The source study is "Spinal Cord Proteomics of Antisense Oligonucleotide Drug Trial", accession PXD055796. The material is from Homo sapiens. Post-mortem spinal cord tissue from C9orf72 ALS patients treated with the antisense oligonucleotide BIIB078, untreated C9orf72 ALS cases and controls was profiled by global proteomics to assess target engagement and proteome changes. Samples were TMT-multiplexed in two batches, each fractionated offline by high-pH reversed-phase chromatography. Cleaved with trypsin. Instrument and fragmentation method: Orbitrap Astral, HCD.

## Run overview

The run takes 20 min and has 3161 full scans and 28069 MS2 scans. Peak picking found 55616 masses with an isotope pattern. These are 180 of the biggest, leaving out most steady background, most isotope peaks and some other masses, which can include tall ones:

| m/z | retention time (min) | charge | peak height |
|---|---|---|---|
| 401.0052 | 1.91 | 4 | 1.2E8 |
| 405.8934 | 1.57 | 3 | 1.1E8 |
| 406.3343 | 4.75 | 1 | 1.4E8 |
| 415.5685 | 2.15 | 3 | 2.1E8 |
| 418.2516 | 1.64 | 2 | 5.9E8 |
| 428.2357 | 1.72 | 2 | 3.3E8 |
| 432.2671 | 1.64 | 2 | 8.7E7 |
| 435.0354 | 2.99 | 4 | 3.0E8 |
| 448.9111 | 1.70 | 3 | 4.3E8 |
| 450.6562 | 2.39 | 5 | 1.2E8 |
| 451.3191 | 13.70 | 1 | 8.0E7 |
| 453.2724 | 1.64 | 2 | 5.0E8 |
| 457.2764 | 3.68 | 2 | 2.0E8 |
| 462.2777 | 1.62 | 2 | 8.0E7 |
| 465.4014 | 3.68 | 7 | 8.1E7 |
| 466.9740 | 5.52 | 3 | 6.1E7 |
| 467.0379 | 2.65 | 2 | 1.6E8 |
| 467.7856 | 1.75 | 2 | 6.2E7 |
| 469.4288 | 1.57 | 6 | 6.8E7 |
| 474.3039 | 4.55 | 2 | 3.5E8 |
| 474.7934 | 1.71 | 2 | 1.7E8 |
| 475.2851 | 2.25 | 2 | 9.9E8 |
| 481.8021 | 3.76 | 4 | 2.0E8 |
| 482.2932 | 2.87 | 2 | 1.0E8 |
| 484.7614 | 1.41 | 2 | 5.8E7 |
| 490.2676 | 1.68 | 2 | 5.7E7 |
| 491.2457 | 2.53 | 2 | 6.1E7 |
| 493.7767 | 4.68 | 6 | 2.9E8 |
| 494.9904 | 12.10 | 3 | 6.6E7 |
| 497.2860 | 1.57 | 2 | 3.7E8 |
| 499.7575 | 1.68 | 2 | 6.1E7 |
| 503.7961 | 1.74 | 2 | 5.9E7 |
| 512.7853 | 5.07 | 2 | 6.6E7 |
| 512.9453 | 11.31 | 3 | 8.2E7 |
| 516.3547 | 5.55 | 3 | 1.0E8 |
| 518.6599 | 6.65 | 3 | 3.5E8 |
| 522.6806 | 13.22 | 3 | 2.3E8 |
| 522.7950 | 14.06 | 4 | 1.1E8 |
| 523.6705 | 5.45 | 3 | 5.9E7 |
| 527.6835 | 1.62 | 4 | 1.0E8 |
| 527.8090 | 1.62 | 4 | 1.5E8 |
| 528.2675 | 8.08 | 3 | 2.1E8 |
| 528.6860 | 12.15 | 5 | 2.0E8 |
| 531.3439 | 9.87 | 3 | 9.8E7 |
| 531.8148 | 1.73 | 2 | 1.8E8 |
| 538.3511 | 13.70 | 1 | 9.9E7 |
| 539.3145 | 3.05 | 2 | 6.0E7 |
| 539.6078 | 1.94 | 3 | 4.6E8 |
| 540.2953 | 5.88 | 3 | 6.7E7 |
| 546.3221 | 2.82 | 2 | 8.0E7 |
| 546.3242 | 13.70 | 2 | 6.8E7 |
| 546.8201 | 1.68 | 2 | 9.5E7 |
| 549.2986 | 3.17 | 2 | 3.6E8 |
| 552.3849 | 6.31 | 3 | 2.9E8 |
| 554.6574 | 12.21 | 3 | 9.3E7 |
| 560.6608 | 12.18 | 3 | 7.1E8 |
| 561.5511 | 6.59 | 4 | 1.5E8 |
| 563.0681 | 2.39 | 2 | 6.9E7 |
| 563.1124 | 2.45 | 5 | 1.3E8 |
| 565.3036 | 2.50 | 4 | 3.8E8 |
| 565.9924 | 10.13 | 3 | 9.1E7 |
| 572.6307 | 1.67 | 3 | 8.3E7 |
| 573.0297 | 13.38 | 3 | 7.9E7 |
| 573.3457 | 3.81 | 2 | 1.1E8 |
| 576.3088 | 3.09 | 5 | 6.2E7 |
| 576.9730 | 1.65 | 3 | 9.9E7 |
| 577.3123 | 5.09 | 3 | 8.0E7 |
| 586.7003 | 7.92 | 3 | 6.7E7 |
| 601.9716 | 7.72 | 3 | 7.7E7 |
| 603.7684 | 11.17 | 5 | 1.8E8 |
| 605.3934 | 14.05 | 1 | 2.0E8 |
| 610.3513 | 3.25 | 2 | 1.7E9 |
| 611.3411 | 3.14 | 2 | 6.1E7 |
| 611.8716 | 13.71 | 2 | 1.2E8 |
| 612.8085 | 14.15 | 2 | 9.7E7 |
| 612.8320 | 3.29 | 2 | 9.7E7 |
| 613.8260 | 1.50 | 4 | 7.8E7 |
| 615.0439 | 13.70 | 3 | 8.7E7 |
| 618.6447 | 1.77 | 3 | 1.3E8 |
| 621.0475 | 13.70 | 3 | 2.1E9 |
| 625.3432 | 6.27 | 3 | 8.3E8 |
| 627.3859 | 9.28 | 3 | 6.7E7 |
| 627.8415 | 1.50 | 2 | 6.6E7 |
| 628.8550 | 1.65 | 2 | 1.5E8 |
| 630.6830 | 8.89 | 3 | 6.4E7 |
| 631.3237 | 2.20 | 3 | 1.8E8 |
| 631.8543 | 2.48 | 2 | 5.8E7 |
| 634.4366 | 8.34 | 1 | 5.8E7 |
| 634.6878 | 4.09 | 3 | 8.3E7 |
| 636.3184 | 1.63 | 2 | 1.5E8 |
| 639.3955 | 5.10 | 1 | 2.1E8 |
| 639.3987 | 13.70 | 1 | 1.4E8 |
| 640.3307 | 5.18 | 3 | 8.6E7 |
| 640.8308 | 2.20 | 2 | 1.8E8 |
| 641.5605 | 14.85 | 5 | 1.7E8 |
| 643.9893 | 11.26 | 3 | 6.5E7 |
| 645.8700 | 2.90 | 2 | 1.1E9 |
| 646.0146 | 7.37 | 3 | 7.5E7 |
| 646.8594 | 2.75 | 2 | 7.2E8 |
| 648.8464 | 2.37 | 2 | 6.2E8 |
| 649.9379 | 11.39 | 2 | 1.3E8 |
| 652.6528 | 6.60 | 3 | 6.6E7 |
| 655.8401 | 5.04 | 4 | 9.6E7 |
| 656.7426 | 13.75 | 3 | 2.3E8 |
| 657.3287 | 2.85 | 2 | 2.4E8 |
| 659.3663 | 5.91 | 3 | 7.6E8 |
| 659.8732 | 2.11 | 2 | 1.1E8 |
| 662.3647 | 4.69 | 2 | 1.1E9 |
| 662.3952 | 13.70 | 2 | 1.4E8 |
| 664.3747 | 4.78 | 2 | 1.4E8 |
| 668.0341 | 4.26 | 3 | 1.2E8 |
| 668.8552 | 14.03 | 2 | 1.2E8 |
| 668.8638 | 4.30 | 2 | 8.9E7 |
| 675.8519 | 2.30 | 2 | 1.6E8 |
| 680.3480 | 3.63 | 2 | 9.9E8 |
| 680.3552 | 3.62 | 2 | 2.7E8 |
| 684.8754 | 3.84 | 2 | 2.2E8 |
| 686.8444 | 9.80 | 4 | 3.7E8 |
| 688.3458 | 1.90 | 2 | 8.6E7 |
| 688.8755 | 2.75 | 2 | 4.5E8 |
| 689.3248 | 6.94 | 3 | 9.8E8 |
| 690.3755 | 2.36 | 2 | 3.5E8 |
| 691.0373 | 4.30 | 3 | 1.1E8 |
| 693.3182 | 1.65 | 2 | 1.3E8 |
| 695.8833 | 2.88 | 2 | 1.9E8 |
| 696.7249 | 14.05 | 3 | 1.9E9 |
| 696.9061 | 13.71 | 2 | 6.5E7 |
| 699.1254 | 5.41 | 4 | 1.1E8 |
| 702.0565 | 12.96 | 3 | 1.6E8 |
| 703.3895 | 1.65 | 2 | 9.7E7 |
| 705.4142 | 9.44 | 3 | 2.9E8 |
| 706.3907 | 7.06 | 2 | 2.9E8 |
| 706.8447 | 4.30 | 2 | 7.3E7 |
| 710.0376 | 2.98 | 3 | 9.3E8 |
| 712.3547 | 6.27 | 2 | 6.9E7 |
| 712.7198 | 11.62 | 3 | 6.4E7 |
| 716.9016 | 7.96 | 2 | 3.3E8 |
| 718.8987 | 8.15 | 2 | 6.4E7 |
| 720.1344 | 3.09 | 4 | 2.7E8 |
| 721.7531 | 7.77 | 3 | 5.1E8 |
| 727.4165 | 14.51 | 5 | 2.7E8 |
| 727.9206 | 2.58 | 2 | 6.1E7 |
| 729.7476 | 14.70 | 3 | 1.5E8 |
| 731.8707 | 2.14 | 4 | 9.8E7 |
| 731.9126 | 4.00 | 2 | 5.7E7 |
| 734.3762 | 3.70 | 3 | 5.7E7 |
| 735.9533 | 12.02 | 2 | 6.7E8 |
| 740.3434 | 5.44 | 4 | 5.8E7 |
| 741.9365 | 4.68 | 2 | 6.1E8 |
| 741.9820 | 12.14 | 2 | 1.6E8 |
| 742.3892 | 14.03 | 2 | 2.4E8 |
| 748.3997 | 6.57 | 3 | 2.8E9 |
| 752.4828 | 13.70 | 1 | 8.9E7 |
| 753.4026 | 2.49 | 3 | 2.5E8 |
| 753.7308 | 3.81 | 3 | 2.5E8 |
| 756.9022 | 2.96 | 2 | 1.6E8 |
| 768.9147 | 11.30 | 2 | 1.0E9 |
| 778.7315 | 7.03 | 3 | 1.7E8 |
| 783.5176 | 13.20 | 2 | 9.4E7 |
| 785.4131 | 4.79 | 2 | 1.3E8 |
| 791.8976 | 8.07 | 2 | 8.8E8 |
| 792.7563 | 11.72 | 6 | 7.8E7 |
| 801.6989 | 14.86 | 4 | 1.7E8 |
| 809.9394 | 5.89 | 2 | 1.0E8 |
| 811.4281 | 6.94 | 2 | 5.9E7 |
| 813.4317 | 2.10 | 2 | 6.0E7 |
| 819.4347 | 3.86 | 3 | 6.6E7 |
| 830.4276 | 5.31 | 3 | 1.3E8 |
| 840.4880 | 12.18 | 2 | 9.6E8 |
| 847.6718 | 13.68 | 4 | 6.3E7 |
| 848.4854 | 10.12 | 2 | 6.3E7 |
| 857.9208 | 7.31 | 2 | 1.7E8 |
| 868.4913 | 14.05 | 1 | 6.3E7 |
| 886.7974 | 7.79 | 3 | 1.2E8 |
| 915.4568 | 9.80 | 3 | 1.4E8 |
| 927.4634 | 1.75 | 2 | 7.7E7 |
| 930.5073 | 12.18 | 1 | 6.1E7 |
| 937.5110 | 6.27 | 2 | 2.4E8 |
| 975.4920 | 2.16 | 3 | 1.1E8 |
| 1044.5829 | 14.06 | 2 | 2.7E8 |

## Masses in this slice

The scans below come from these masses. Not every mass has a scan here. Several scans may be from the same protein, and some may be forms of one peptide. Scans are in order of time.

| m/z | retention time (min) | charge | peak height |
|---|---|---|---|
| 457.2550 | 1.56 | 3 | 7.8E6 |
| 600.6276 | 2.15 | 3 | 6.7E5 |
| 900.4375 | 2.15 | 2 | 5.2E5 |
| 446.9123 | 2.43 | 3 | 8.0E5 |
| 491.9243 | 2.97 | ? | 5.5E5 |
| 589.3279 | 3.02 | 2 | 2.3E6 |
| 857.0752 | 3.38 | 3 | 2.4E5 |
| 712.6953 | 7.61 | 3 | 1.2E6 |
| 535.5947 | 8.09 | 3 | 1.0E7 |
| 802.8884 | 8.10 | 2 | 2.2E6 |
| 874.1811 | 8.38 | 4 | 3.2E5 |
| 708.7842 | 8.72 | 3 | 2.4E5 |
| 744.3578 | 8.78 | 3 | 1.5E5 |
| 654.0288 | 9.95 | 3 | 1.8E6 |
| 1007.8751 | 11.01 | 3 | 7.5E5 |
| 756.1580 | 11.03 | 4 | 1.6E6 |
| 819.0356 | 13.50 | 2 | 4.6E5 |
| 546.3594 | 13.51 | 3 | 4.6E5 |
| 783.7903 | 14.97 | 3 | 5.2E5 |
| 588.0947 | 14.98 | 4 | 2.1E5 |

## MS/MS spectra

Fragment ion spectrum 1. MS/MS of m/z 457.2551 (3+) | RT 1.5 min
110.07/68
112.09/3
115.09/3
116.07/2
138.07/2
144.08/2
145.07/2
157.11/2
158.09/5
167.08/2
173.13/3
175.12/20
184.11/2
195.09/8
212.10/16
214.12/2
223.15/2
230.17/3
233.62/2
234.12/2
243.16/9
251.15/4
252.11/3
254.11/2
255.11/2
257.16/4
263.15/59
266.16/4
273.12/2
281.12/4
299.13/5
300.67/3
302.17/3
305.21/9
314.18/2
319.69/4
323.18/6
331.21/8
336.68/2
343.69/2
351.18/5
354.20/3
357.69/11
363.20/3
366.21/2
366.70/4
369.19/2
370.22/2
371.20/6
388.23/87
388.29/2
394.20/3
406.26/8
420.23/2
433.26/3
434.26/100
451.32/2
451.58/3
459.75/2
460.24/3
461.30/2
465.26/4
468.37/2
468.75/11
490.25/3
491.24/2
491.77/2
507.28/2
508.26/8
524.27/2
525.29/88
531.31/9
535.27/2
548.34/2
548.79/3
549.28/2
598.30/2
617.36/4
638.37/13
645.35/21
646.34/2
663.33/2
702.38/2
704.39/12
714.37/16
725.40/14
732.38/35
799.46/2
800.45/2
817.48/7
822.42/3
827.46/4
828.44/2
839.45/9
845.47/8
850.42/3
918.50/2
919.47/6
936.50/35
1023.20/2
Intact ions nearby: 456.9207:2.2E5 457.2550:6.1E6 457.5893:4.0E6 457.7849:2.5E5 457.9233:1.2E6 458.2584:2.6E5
Assignments: 110.07 (Imm-H) | 112.09 (Imm-R-NH3) | 157.11 (y1-H2O) | 158.09 (y1-NH3) | 175.12 (y1) | 184.11 (internal-PN-CO) | 195.09 (internal-HG) | 212.10 (internal-PN) | 214.12 (internal-GGV) | 223.15 (internal-LH-CO) | 251.15 (internal-LH) | 252.11 (internal-HGG) | 257.16 (y2-NH3) | 263.15 (y5^2+) | 281.12 (internal-PNS-H2O) | 299.13 (internal-PNS) | 305.21 (whole tag) | 314.18 (y3-NH3) | 319.69 (y6^2+) | 331.21 (y3) | 351.18 (internal-HGGV) | 354.20 (y7-H2O^2+) | 363.20 (y7^2+) | 370.22 (y4-H2O) | 371.20 (y4-NH3) | 388.23 (y4) | 406.26 (a1) | 420.23 (y8^2+) | 434.26 (b1) | 451.58 (precursor-NH3^3+) | 459.75 (y9-H2O^2+) | 460.24 (y9-NH3^2+) | 468.75 (y9^2+) | 491.77 (b6^2+) | 508.26 (y5-NH3) | 525.29 (y5) | 531.31 (b2) | 548.79 (b8^2+) | 549.28 (internal-PNSLH) | 617.36 (a3) | 638.37 (y6) | 645.35 (b3) | 704.39 (a4) | 714.37 (b4-H2O) | 725.40 (y7) | 732.38 (b4) | 817.48 (a5) | 822.42 (y8-NH3) | 827.46 (b5-H2O) | 828.44 (b5-NH3) | 839.45 (y8) | 845.47 (b5) | 919.47 (y9-NH3) | 936.50 (y9)
Shortlist:
- (tmtpro)-EPNSLHGGVR	0.99
From: Galactose mutarotase (GALM, Q96C23)

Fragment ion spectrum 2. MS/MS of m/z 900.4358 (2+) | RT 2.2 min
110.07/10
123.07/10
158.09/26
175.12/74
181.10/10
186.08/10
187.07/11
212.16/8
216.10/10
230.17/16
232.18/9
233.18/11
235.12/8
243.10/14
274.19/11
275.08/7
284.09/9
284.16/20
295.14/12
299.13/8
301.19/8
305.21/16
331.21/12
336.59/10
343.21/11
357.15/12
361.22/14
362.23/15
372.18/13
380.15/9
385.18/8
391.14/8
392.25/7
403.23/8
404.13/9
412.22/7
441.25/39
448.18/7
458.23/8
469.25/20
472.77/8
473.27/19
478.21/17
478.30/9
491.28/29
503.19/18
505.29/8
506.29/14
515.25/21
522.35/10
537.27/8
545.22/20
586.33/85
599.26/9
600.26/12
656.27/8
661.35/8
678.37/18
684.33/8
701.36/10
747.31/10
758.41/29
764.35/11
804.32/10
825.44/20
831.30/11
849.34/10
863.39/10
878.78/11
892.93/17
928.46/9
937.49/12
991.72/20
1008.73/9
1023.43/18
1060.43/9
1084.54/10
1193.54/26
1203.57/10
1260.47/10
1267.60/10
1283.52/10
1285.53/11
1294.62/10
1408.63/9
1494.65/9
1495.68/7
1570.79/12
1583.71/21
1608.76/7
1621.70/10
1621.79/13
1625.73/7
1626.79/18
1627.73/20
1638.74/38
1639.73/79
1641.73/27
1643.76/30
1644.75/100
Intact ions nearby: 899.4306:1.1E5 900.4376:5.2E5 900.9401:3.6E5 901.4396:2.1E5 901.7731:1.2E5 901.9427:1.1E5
Assignments: 158.09 (y1-NH3) | 175.12 (y1) | 274.19 (y2) | 305.21 (whole tag) | 343.21 (y3-H2O) | 361.22 (y3) | 392.25 (b1) | 478.30 (a2) | 506.29 (b2) | 661.35 (b4-NH3) | 678.37 (b4) | 747.31 (y6-NH3) | 863.39 (y7) | 1023.43 (y8) | 1193.54 (y10) | 1408.63 (y12)
Shortlist:
- (tmtpro)-SNTAVC(cam)VC(cam)NESVR	0.99
From: Rho GTPase-activating protein 21 (ARHGAP21, Q5T5U3)

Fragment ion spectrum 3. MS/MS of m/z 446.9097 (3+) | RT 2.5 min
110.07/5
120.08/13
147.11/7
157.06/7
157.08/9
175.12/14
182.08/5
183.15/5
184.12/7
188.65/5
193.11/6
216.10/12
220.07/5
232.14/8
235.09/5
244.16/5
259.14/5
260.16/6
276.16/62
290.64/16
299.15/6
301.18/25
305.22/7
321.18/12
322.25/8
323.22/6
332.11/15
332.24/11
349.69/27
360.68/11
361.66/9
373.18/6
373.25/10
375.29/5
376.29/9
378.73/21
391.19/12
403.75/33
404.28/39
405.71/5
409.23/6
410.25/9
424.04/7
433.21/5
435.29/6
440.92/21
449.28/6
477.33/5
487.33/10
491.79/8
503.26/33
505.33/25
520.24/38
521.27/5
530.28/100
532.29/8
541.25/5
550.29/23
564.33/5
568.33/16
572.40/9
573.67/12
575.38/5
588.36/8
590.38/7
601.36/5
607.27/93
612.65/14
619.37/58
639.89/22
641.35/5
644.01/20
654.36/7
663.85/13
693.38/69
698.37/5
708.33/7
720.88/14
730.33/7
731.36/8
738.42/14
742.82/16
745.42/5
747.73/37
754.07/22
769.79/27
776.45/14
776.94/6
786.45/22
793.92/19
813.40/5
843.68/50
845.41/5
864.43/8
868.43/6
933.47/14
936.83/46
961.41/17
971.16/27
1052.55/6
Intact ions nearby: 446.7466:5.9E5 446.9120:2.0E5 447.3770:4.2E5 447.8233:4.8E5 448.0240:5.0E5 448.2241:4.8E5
Assignments: 175.12 (y1) | 259.14 (y2-NH3) | 276.16 (y2) | 305.22 (whole tag) | 332.11 (internal-SED) | 360.68 (y6^2+) | 373.18 (y3-H2O) | 376.29 (a1) | 391.19 (y3) | 404.28 (b1) | 477.33 (a2) | 505.33 (b2) | 520.24 (y4) | 601.36 (b3-H2O) | 607.27 (y5) | 619.37 (b3)
Shortlist:
- (tmtpro)-VTNLSEDTR	0.99
From: Eukaryotic translation initiation factor 3 subunit G (EIF3G, O75821)

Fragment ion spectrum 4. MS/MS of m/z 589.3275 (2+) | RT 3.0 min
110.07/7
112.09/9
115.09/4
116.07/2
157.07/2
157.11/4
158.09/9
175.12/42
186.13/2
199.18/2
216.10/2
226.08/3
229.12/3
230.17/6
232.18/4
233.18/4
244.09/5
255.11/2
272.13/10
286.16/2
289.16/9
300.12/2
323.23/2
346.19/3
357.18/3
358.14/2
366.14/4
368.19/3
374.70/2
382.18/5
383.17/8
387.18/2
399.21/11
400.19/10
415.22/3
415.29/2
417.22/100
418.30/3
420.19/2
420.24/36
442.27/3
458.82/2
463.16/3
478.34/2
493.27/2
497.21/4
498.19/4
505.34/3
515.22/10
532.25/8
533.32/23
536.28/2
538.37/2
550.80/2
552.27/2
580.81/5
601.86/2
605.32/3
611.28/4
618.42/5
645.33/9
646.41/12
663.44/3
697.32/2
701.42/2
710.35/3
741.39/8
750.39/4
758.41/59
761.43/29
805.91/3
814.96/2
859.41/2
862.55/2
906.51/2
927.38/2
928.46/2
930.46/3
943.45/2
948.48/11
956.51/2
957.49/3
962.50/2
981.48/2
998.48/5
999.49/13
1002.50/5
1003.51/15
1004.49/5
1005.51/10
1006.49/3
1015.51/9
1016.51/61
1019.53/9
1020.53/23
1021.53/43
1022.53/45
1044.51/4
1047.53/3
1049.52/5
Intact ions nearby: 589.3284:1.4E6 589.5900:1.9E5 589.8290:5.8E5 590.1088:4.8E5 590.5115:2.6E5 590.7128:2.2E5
Assignments: 112.09 (Imm-R-NH3) | 157.11 (y1-H2O) | 158.09 (y1-NH3) | 175.12 (y1) | 216.10 (internal-DQ-CO) | 229.12 (internal-LD) | 244.09 (internal-DQ) | 272.13 (y2-NH3) | 289.16 (y2) | 358.14 (internal-DQN) | 399.21 (y3-H2O) | 400.19 (y3-NH3) | 417.22 (y3) | 420.24 (b1) | 515.22 (y4-NH3) | 532.25 (y4) | 533.32 (b2) | 580.81 (precursor-NH3^2+) | 618.42 (a3) | 645.33 (y5) | 646.41 (b3) | 741.39 (y6-NH3) | 758.41 (y6) | 761.43 (b4)
Shortlist:
- (tmtpro)-DILDQNR	0.99
From: Glutathione S-transferase Mu 3 (GSTM3, P21266)

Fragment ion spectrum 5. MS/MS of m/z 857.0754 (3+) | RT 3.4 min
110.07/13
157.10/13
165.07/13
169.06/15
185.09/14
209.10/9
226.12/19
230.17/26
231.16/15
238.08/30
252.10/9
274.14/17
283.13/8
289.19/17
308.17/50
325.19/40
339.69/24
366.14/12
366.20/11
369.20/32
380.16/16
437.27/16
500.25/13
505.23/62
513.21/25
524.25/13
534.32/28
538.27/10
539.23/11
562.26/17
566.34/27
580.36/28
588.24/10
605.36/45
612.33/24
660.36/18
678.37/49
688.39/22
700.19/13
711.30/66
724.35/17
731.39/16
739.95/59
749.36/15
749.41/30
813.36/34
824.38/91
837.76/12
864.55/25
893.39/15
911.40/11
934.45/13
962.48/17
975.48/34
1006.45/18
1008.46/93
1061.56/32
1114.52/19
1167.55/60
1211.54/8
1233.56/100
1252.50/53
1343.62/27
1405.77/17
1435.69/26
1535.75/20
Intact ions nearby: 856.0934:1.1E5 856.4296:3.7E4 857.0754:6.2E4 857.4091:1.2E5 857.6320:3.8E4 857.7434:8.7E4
Assignments: 339.69 (b3^2+) | 366.20 (b4-H2O^2+) | 588.24 (internal-PSAGM(ox)Q) | 660.36 (b3-H2O) | 678.37 (b3) | 711.30 (y6) | 749.41 (b4) | 824.38 (y7) | 893.39 (y8-H2O) | 911.40 (y8) | 1008.46 (y9) | 1061.56 (b8) | 1233.56 (y11) | 1343.62 (y12-H2O)
Shortlist:
- (tmtpro)-DR(cit)TAPSAGM(ox)QPQPSLC(cam)SSAMR	0.40
From: Calcium/calmodulin-dependent protein kinase type II subunit gamma (CAMK2G, Q13555), if the peptide is right

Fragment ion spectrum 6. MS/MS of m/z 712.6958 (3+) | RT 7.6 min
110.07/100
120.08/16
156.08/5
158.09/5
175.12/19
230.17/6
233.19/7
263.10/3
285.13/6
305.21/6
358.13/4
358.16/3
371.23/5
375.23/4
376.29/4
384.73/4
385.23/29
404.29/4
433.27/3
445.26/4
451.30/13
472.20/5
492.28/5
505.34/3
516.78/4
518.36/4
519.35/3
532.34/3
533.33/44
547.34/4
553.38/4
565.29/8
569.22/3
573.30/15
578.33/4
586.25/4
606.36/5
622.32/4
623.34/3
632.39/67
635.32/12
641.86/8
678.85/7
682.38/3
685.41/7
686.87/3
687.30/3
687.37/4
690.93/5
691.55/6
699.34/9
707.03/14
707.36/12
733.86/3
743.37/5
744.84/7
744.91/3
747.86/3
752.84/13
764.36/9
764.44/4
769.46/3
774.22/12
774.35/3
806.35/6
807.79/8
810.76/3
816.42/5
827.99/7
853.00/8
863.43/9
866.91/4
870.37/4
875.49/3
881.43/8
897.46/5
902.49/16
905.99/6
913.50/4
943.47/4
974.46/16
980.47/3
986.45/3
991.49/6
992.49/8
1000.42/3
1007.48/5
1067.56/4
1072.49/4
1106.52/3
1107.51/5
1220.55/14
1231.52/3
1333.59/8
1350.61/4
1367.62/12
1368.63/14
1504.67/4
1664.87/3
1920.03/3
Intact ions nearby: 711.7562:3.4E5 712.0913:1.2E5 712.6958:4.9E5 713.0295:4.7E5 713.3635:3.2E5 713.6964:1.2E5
Assignments: 110.07 (Imm-H) | 120.08 (Imm-F) | 158.09 (y1-NH3) | 175.12 (y1) | 285.13 (internal-HF) | 305.21 (whole tag) | 358.13 (internal-NDQ) | 358.16 (internal-VEE) | 375.23 (y3) | 376.29 (a1) | 385.23 (b4^2+) | 404.29 (b1) | 472.20 (internal-DQVE) | 505.34 (a2) | 533.33 (b2) | 573.30 (b7^2+) | 632.39 (b3) | 635.32 (y5) | 686.87 (b9^2+) | 687.37 (b9^2+ iso1) | 707.03 (precursor-NH3^3+) | 752.84 (y12^2+) | 764.36 (y6) | 769.46 (b4) | 863.43 (y7) | 866.91 (y14^2+) | 881.43 (b12^2+) | 974.46 (y8-NH3) | 991.49 (y8) | 1106.52 (y9) | 1220.55 (y10) | 1350.61 (y11-NH3) | 1367.62 (y11) | 1368.63 (y11 iso1) | 1504.67 (y12)
Shortlist:
- (tmtpro)-VEVHFNDQVEEMSIR	0.99
From: Tubulin-specific chaperone cofactor E-like protein (TBCEL, Q5QJ74)

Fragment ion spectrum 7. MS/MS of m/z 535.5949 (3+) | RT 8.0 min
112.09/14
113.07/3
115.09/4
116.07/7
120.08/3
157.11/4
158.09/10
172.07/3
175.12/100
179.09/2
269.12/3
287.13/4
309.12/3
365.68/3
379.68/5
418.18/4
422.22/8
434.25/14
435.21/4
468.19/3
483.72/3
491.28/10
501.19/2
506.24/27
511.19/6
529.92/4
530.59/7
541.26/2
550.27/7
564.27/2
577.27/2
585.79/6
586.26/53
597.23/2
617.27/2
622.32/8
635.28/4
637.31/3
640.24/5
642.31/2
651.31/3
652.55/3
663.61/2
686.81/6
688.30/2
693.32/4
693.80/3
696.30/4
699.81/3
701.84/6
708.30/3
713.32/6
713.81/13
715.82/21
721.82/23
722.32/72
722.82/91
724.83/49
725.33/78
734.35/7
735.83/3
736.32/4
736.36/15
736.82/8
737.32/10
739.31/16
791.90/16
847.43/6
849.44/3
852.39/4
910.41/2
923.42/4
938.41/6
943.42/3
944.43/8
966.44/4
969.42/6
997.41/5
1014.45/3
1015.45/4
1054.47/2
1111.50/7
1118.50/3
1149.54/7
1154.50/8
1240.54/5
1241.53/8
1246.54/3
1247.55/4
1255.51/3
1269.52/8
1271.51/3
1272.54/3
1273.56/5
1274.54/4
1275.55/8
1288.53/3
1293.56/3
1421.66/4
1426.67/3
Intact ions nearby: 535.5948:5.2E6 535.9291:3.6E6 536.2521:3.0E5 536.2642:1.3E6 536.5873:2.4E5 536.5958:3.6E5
Assignments: 112.09 (Imm-R-NH3) | 157.11 (y1-H2O) | 158.09 (y1-NH3) | 175.12 (y1) | 287.13 (y2-NH3) | 418.18 (y3-NH3) | 434.25 (b1) | 435.21 (y7^2+) | 483.72 (y8-NH3^2+) | 491.28 (b2) | 506.24 (y4) | 529.92 (precursor-NH3^3+) | 586.26 (y10^2+) | 622.32 (b3) | 640.24 (y5-NH3) | 736.36 (b4) | 739.31 (y6-NH3) | 849.44 (b5) | 852.39 (y7-NH3) | 966.44 (y8-NH3) | 1154.50 (y10-NH3)
Shortlist:
- (tmtpro)-EGMNIVEAMER + a sodium ion in place of a proton (+21.982 Da) (site open)	0.90
From: Peptidyl-prolyl cis-trans isomerase A (PPIA, P62937)

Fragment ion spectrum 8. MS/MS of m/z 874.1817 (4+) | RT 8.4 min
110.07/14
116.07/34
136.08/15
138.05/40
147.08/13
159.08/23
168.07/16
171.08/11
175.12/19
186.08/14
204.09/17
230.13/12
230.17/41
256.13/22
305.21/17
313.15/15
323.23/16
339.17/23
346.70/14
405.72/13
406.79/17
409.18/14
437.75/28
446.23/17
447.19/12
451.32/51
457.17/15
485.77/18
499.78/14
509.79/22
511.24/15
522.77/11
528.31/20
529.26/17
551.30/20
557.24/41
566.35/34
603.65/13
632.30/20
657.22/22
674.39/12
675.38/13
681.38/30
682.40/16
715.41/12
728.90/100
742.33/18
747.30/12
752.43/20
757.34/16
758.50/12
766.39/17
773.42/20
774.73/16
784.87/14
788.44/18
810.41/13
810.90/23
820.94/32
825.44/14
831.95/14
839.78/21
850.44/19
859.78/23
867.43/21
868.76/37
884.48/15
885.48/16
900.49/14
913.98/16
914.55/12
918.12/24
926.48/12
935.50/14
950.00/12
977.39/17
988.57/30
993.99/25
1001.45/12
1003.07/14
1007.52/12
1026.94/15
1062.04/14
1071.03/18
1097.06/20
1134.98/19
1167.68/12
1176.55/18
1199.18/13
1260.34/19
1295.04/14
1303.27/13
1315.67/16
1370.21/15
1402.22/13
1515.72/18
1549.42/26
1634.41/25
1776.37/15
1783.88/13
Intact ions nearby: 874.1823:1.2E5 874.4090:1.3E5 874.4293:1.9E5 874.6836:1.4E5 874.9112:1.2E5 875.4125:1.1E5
Assignments: 305.21 (whole tag) | 405.72 (y4^2+) | 451.32 (y1) | 566.35 (y2) | 675.38 (b4) | 681.38 (y3) | 728.90 (b8^2+) | 810.41 (y4) | 820.94 (b10^2+) | 867.43 (y5) | 913.98 (b11^2+) | 1062.04 (b14-H2O^2+) | 1071.03 (b14^2+)
Shortlist:
- (tmtpro)-PTGDFDSK(tmtpro)PSWADQVEEEGEDDK(tmtpro)	0.90
From: Eukaryotic translation initiation factor 3 subunit G (EIF3G, O75821)

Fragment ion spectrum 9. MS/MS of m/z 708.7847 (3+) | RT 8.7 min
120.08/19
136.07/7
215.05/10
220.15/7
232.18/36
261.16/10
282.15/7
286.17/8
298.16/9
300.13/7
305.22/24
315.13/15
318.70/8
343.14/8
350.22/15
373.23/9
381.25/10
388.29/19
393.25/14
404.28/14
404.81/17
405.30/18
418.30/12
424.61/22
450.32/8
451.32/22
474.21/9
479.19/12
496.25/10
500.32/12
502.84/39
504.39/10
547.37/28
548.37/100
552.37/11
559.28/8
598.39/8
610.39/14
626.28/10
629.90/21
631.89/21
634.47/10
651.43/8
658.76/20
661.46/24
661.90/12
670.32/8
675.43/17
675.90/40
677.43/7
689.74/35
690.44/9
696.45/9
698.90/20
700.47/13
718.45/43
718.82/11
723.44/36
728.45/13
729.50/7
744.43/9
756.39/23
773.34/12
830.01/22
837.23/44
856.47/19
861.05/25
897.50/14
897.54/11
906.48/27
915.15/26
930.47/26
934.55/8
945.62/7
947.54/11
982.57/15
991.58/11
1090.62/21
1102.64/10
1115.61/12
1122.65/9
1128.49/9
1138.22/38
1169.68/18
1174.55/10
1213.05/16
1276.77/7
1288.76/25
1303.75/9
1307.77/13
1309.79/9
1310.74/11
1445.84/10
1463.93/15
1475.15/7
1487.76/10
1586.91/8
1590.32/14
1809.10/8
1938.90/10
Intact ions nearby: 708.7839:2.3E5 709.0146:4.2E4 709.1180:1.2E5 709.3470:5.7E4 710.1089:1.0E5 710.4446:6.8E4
Assignments: 305.22 (whole tag) | 404.28 (b1) | 451.32 (y1) | 502.84 (b4^2+) | 548.37 (y2) | 552.37 (b5^2+) | 661.46 (y3) | 675.90 (b7^2+) | 700.47 (internal-K(tmtpro)PAV) | 723.44 (b8-H2O^2+) | 861.05 (y10^2+) | 1102.64 (y7-H2O) | 1288.76 (y9)
Shortlist:
- (tmtpro)-VK(tmtpro)PAVC(cam)SLLPK(tmtpro)	0.99
From: Kelch-like protein 36 (KLHL36, Q8N4N3)

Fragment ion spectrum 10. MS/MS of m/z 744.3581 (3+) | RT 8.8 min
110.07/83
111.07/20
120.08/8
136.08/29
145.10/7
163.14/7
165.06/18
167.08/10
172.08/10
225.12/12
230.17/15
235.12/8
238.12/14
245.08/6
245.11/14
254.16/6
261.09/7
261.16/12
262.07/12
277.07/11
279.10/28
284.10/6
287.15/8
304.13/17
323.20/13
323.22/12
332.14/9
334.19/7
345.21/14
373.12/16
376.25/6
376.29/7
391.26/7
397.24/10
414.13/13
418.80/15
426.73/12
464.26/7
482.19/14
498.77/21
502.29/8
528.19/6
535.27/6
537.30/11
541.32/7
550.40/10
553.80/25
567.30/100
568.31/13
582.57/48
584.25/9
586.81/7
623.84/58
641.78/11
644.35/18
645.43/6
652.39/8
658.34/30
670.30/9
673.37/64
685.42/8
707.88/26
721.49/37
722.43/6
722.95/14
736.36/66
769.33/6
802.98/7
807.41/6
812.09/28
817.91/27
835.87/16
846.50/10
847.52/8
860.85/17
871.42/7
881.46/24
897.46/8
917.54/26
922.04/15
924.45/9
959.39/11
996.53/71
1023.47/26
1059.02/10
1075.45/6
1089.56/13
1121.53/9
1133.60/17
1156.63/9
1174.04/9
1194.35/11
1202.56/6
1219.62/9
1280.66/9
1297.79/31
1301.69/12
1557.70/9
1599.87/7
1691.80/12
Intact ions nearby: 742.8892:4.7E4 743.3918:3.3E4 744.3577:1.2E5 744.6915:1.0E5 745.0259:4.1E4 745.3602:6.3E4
Assignments: 110.07 (Imm-H) | 136.08 (Imm-Y) | 279.10 (y2-NH3) | 464.26 (internal-NVHL) | 567.30 (b7^2+) | 623.84 (b8^2+) | 673.37 (b9^2+) | 817.91 (b11^2+) | 897.46 (b5) | 924.45 (b13-NH3^2+) | 996.53 (b6) | 1133.60 (b7)
Shortlist:
- (tmtpro)-YLSDNVHLVC(cam)EETANY	0.60
From: Hsp90 co-chaperone Cdc37 (CDC37, Q16543), if the peptide is right

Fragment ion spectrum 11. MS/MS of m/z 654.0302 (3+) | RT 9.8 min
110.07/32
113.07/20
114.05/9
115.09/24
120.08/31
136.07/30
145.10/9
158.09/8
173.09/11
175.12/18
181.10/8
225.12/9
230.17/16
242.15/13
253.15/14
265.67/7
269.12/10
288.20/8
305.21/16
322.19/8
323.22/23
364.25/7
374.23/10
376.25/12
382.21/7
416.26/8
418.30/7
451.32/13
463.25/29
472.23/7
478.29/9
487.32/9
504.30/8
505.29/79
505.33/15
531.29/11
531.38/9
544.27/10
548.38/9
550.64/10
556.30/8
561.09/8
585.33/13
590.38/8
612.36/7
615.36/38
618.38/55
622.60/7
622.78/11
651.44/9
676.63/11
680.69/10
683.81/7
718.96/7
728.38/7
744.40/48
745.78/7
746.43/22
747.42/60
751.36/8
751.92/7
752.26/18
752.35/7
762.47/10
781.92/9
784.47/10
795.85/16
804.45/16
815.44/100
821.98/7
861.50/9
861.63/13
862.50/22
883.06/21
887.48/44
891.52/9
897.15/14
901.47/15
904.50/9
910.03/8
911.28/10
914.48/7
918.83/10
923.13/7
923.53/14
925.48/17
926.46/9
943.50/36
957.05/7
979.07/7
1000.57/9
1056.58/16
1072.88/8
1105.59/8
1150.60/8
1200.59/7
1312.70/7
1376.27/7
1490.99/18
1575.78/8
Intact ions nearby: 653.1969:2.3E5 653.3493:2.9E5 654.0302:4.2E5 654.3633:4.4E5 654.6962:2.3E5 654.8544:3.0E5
Assignments: 158.09 (y1-NH3) | 175.12 (y1) | 288.20 (y2) | 305.21 (whole tag) | 376.25 (b1) | 416.26 (y3) | 463.25 (y8-H2O^2+) | 505.29 (b2) | 590.38 (a3) | 615.36 (y5) | 618.38 (b3) | 744.40 (y6) | 747.42 (b4) | 815.44 (y7) | 925.48 (y8-H2O) | 926.46 (y8-NH3) | 943.50 (y8) | 1056.58 (y9)
Shortlist:
- (tmtpro)-AELERLQAEAQQLR at M+1	0.85
From: Hsp90 co-chaperone Cdc37 (CDC37, Q16543)

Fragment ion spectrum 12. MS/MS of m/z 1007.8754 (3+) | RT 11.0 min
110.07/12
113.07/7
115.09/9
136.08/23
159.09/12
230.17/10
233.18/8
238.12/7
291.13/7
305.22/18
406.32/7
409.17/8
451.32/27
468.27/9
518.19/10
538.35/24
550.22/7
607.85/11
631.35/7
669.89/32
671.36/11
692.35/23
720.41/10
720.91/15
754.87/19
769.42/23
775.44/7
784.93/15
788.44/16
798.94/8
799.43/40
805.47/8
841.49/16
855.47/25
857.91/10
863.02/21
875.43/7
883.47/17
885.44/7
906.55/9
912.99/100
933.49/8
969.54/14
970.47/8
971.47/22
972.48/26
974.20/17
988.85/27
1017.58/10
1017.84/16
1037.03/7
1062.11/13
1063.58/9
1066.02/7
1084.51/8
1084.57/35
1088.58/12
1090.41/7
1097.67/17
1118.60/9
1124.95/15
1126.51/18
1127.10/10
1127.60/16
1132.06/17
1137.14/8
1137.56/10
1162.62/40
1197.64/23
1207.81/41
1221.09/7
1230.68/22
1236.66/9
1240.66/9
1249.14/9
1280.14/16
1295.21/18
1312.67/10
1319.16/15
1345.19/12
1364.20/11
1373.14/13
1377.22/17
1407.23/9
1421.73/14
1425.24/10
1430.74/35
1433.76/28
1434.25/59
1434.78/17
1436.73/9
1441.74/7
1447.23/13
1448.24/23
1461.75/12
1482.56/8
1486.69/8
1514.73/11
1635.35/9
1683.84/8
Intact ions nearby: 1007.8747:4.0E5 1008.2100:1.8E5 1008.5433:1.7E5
Assignments: 305.22 (whole tag) | 451.32 (y1) | 538.35 (y2) | 669.89 (b6^2+) | 769.42 (y4) | 855.47 (b9^2+) | 912.99 (b10^2+) | 969.54 (b11^2+) | 971.47 (y6) | 972.48 (y6 iso1) | 1084.57 (y7) | 1118.60 (b14-NH3^2+) | 1127.10 (b14^2+) | 1127.60 (b14^2+ iso1) | 1162.62 (b15^2+) | 1197.64 (y8) | 1312.67 (y9) | 1683.84 (y12)
Shortlist:
- (tmtpro)-EEEITK(tmtpro)EEIDILSDAC(cam)SK(tmtpro)	0.99
From: Mitochondrial proton/calcium exchanger protein (LETM1, O95202)

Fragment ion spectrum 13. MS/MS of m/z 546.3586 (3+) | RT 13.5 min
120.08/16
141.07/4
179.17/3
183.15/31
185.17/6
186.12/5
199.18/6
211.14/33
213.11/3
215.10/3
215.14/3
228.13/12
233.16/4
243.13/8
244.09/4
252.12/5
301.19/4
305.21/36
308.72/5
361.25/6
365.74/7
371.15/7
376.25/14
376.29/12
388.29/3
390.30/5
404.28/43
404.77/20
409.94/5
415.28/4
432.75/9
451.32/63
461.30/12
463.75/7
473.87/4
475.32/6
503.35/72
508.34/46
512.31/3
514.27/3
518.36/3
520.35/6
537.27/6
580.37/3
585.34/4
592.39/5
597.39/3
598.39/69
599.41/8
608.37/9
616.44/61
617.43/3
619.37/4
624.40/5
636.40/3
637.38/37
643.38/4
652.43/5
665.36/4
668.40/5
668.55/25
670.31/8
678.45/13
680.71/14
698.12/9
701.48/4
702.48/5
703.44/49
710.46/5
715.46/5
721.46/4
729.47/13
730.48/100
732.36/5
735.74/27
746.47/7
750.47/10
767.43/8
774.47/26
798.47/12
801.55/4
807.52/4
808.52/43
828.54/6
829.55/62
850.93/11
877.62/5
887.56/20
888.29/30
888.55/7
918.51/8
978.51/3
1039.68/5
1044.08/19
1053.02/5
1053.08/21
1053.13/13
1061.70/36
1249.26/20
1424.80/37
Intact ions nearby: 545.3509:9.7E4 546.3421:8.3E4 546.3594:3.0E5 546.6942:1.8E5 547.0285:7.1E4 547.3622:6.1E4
Assignments: 120.08 (Imm-F) | 305.21 (whole tag) | 376.29 (a1) | 404.28 (b1) | 404.77 (y4^2+) | 451.32 (y1) | 503.35 (b2) | 580.37 (y2-H2O) | 598.39 (y2) | 616.44 (b3) | 702.48 (a4) | 730.48 (b4) | 801.55 (a5) | 808.52 (y4) | 829.55 (b5) | 1039.68 (b7)
Shortlist:
- (tmtpro)-VVINVPIFK(tmtpro)	0.99
From: Glutamate--cysteine ligase catalytic subunit (GCLC, P48506)
Probable second peptide in the scan: (tmtpro)-AVLDALLEGK(tmtpro) (3+, m/z 546.34): 475.32 (b2) | 508.34 (y2) | 637.38 (y3) | 703.44 (b4) | 750.47 (y4) | 774.47 (b5) | 887.56 (b6)

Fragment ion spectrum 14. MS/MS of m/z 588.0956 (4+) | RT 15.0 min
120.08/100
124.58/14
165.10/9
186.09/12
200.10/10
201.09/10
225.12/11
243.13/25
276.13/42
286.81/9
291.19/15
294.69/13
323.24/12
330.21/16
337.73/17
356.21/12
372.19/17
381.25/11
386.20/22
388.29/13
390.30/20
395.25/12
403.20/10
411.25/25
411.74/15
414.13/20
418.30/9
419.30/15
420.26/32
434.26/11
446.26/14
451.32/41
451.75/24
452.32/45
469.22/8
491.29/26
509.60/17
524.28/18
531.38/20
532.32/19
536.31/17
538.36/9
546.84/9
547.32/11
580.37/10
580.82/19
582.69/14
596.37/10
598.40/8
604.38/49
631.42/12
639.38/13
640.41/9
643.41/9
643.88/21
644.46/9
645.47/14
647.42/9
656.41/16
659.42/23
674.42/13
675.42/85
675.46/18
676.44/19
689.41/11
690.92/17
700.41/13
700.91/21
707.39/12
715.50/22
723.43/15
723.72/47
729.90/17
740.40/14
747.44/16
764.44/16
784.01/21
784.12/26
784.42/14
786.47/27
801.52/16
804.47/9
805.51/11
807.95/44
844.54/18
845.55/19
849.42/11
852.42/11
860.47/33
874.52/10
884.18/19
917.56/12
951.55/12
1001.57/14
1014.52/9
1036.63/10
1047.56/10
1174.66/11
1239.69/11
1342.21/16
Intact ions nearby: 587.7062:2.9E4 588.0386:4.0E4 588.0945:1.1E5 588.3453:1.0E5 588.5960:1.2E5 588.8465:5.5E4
Assignments: 120.08 (Imm-F) | 294.69 (y2^2+) | 330.21 (y3^2+) | 451.32 (y1) | 451.75 (y5^2+) | 491.29 (b1) | 604.38 (b2) | 643.88 (y9^2+) | 647.42 (a3) | 659.42 (y3) | 675.42 (b3) | 700.41 (y10^2+) | 700.91 (y10^2+ iso1) | 764.44 (y11^2+) | 804.47 (b4-H2O) | 1001.57 (y6)
Shortlist:
- (tmtpro)-WIAFQILTAVDQAHK(tmtpro)	0.99
From: Phosphoinositide 3-kinase regulatory subunit 4 (PIK3R4, Q99570)

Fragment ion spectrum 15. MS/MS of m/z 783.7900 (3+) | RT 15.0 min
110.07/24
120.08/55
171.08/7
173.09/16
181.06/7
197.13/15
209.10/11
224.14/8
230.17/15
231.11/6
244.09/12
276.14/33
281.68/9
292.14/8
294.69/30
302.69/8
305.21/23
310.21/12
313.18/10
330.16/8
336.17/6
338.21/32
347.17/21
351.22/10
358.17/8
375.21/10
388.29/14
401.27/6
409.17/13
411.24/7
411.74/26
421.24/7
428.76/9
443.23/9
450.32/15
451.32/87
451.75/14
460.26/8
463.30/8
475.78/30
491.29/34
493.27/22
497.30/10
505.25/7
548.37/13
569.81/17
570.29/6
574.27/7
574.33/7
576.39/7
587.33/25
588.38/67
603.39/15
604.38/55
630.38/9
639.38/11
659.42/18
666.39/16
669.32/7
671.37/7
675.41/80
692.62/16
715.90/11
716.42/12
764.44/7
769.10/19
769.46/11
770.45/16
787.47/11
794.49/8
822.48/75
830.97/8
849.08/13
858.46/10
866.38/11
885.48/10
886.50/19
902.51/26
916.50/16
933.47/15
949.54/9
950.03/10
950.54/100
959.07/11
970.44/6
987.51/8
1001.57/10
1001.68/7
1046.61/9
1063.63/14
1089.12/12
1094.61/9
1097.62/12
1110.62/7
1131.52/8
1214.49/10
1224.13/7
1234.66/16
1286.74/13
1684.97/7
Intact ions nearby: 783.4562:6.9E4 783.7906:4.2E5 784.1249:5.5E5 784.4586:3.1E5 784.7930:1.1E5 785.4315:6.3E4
Same neutral mass as scan 14, at another charge and at about the same time. Recurring here: scan 14's b2, b3, y1, y2^2+, y3, y5^2+, y6 and y11^2+.
Assignments: 110.07 (Imm-H) | 120.08 (Imm-F) | 173.09 (internal-TA) | 209.10 (internal-AH) | 244.09 (internal-DQ) | 276.14 (internal-FQ) | 294.69 (y2^2+) | 305.21 (whole tag) | 347.17 (internal-AFQ) | 451.32 (y1) | 451.75 (y5^2+) | 460.26 (internal-IAFQ) | 463.30 (a1) | 491.29 (b1) | 587.33 (y8^2+) | 588.38 (y2) | 604.38 (b2) | 659.42 (y3) | 675.41 (b3) | 764.44 (y11^2+) | 769.46 (y4-H2O) | 770.45 (y4-NH3) | 787.47 (y4) | 794.49 (a4) | 822.48 (b4) | 885.48 (y5-NH3) | 950.03 (b14^2+) | 950.54 (b5) | 1001.57 (y6) | 1046.61 (b6-NH3) | 1063.63 (b6) | 1286.74 (y9)
Shortlist:
- (tmtpro)-WIAFQILTAVDQAHK(tmtpro)	0.99
From: Phosphoinositide 3-kinase regulatory subunit 4 (PIK3R4, Q99570)

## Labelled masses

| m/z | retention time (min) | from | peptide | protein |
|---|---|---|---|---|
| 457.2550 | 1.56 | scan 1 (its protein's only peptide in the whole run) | (tmtpro)-EPNSLHGGVR | GALM (rests on one peptide) |
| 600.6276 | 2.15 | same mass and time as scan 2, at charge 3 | (tmtpro)-SNTAVC(cam)VC(cam)NESVR | ARHGAP21 |
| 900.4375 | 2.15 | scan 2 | (tmtpro)-SNTAVC(cam)VC(cam)NESVR | ARHGAP21 |
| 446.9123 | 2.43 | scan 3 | (tmtpro)-VTNLSEDTR | EIF3G |
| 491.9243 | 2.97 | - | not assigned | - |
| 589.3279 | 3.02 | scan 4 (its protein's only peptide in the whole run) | (tmtpro)-DILDQNR | GSTM3 (rests on one peptide) |
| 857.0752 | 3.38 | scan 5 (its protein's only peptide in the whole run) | (tmtpro)-DR(cit)TAPSAGM(ox)QPQPSLC(cam)SSAMR (only a guess) | CAMK2G, if the peptide is right (rests on one peptide) |
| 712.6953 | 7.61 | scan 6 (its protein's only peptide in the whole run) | (tmtpro)-VEVHFNDQVEEMSIR | TBCEL (rests on one peptide) |
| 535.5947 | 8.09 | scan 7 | (tmtpro)-EGMNIVEAMER plus a sodium ion in place of a proton (+21.982 Da), site not determined | PPIA |
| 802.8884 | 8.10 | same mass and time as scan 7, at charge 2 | (tmtpro)-EGMNIVEAMER + a sodium ion in place of a proton (+21.982 Da) (site open) | PPIA |
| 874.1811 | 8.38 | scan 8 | (tmtpro)-PTGDFDSK(tmtpro)PSWADQVEEEGEDDK(tmtpro) | EIF3G |
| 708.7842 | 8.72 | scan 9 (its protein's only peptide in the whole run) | (tmtpro)-VK(tmtpro)PAVC(cam)SLLPK(tmtpro) | KLHL36 (rests on one peptide) |
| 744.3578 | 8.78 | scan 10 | (tmtpro)-YLSDNVHLVC(cam)EETANY (uncertain) | CDC37, if the peptide is right |
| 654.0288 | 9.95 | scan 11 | (tmtpro)-AELERLQAEAQQLR at M+1 | CDC37 |
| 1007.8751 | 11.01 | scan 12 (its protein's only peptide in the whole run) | (tmtpro)-EEEITK(tmtpro)EEIDILSDAC(cam)SK(tmtpro) | LETM1 (rests on one peptide) |
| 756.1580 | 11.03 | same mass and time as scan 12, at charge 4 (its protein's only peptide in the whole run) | (tmtpro)-EEEITK(tmtpro)EEIDILSDAC(cam)SK(tmtpro) | LETM1 (rests on one peptide) |
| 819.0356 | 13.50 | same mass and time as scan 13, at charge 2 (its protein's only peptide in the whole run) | (tmtpro)-VVINVPIFK(tmtpro) | GCLC (rests on one peptide) |
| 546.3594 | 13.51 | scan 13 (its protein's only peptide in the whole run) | (tmtpro)-VVINVPIFK(tmtpro) | GCLC (rests on one peptide) |
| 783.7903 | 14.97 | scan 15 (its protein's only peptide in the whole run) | (tmtpro)-WIAFQILTAVDQAHK(tmtpro) | PIK3R4 (rests on one peptide) |
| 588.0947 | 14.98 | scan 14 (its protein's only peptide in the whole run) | (tmtpro)-WIAFQILTAVDQAHK(tmtpro) | PIK3R4 (rests on one peptide) |

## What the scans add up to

- Scans 3 and 8: 2 peptides of Eukaryotic translation initiation factor 3 subunit G (EIF3G, O75821). These scans cover residues 2-24 and 243-251 of its 320 residues.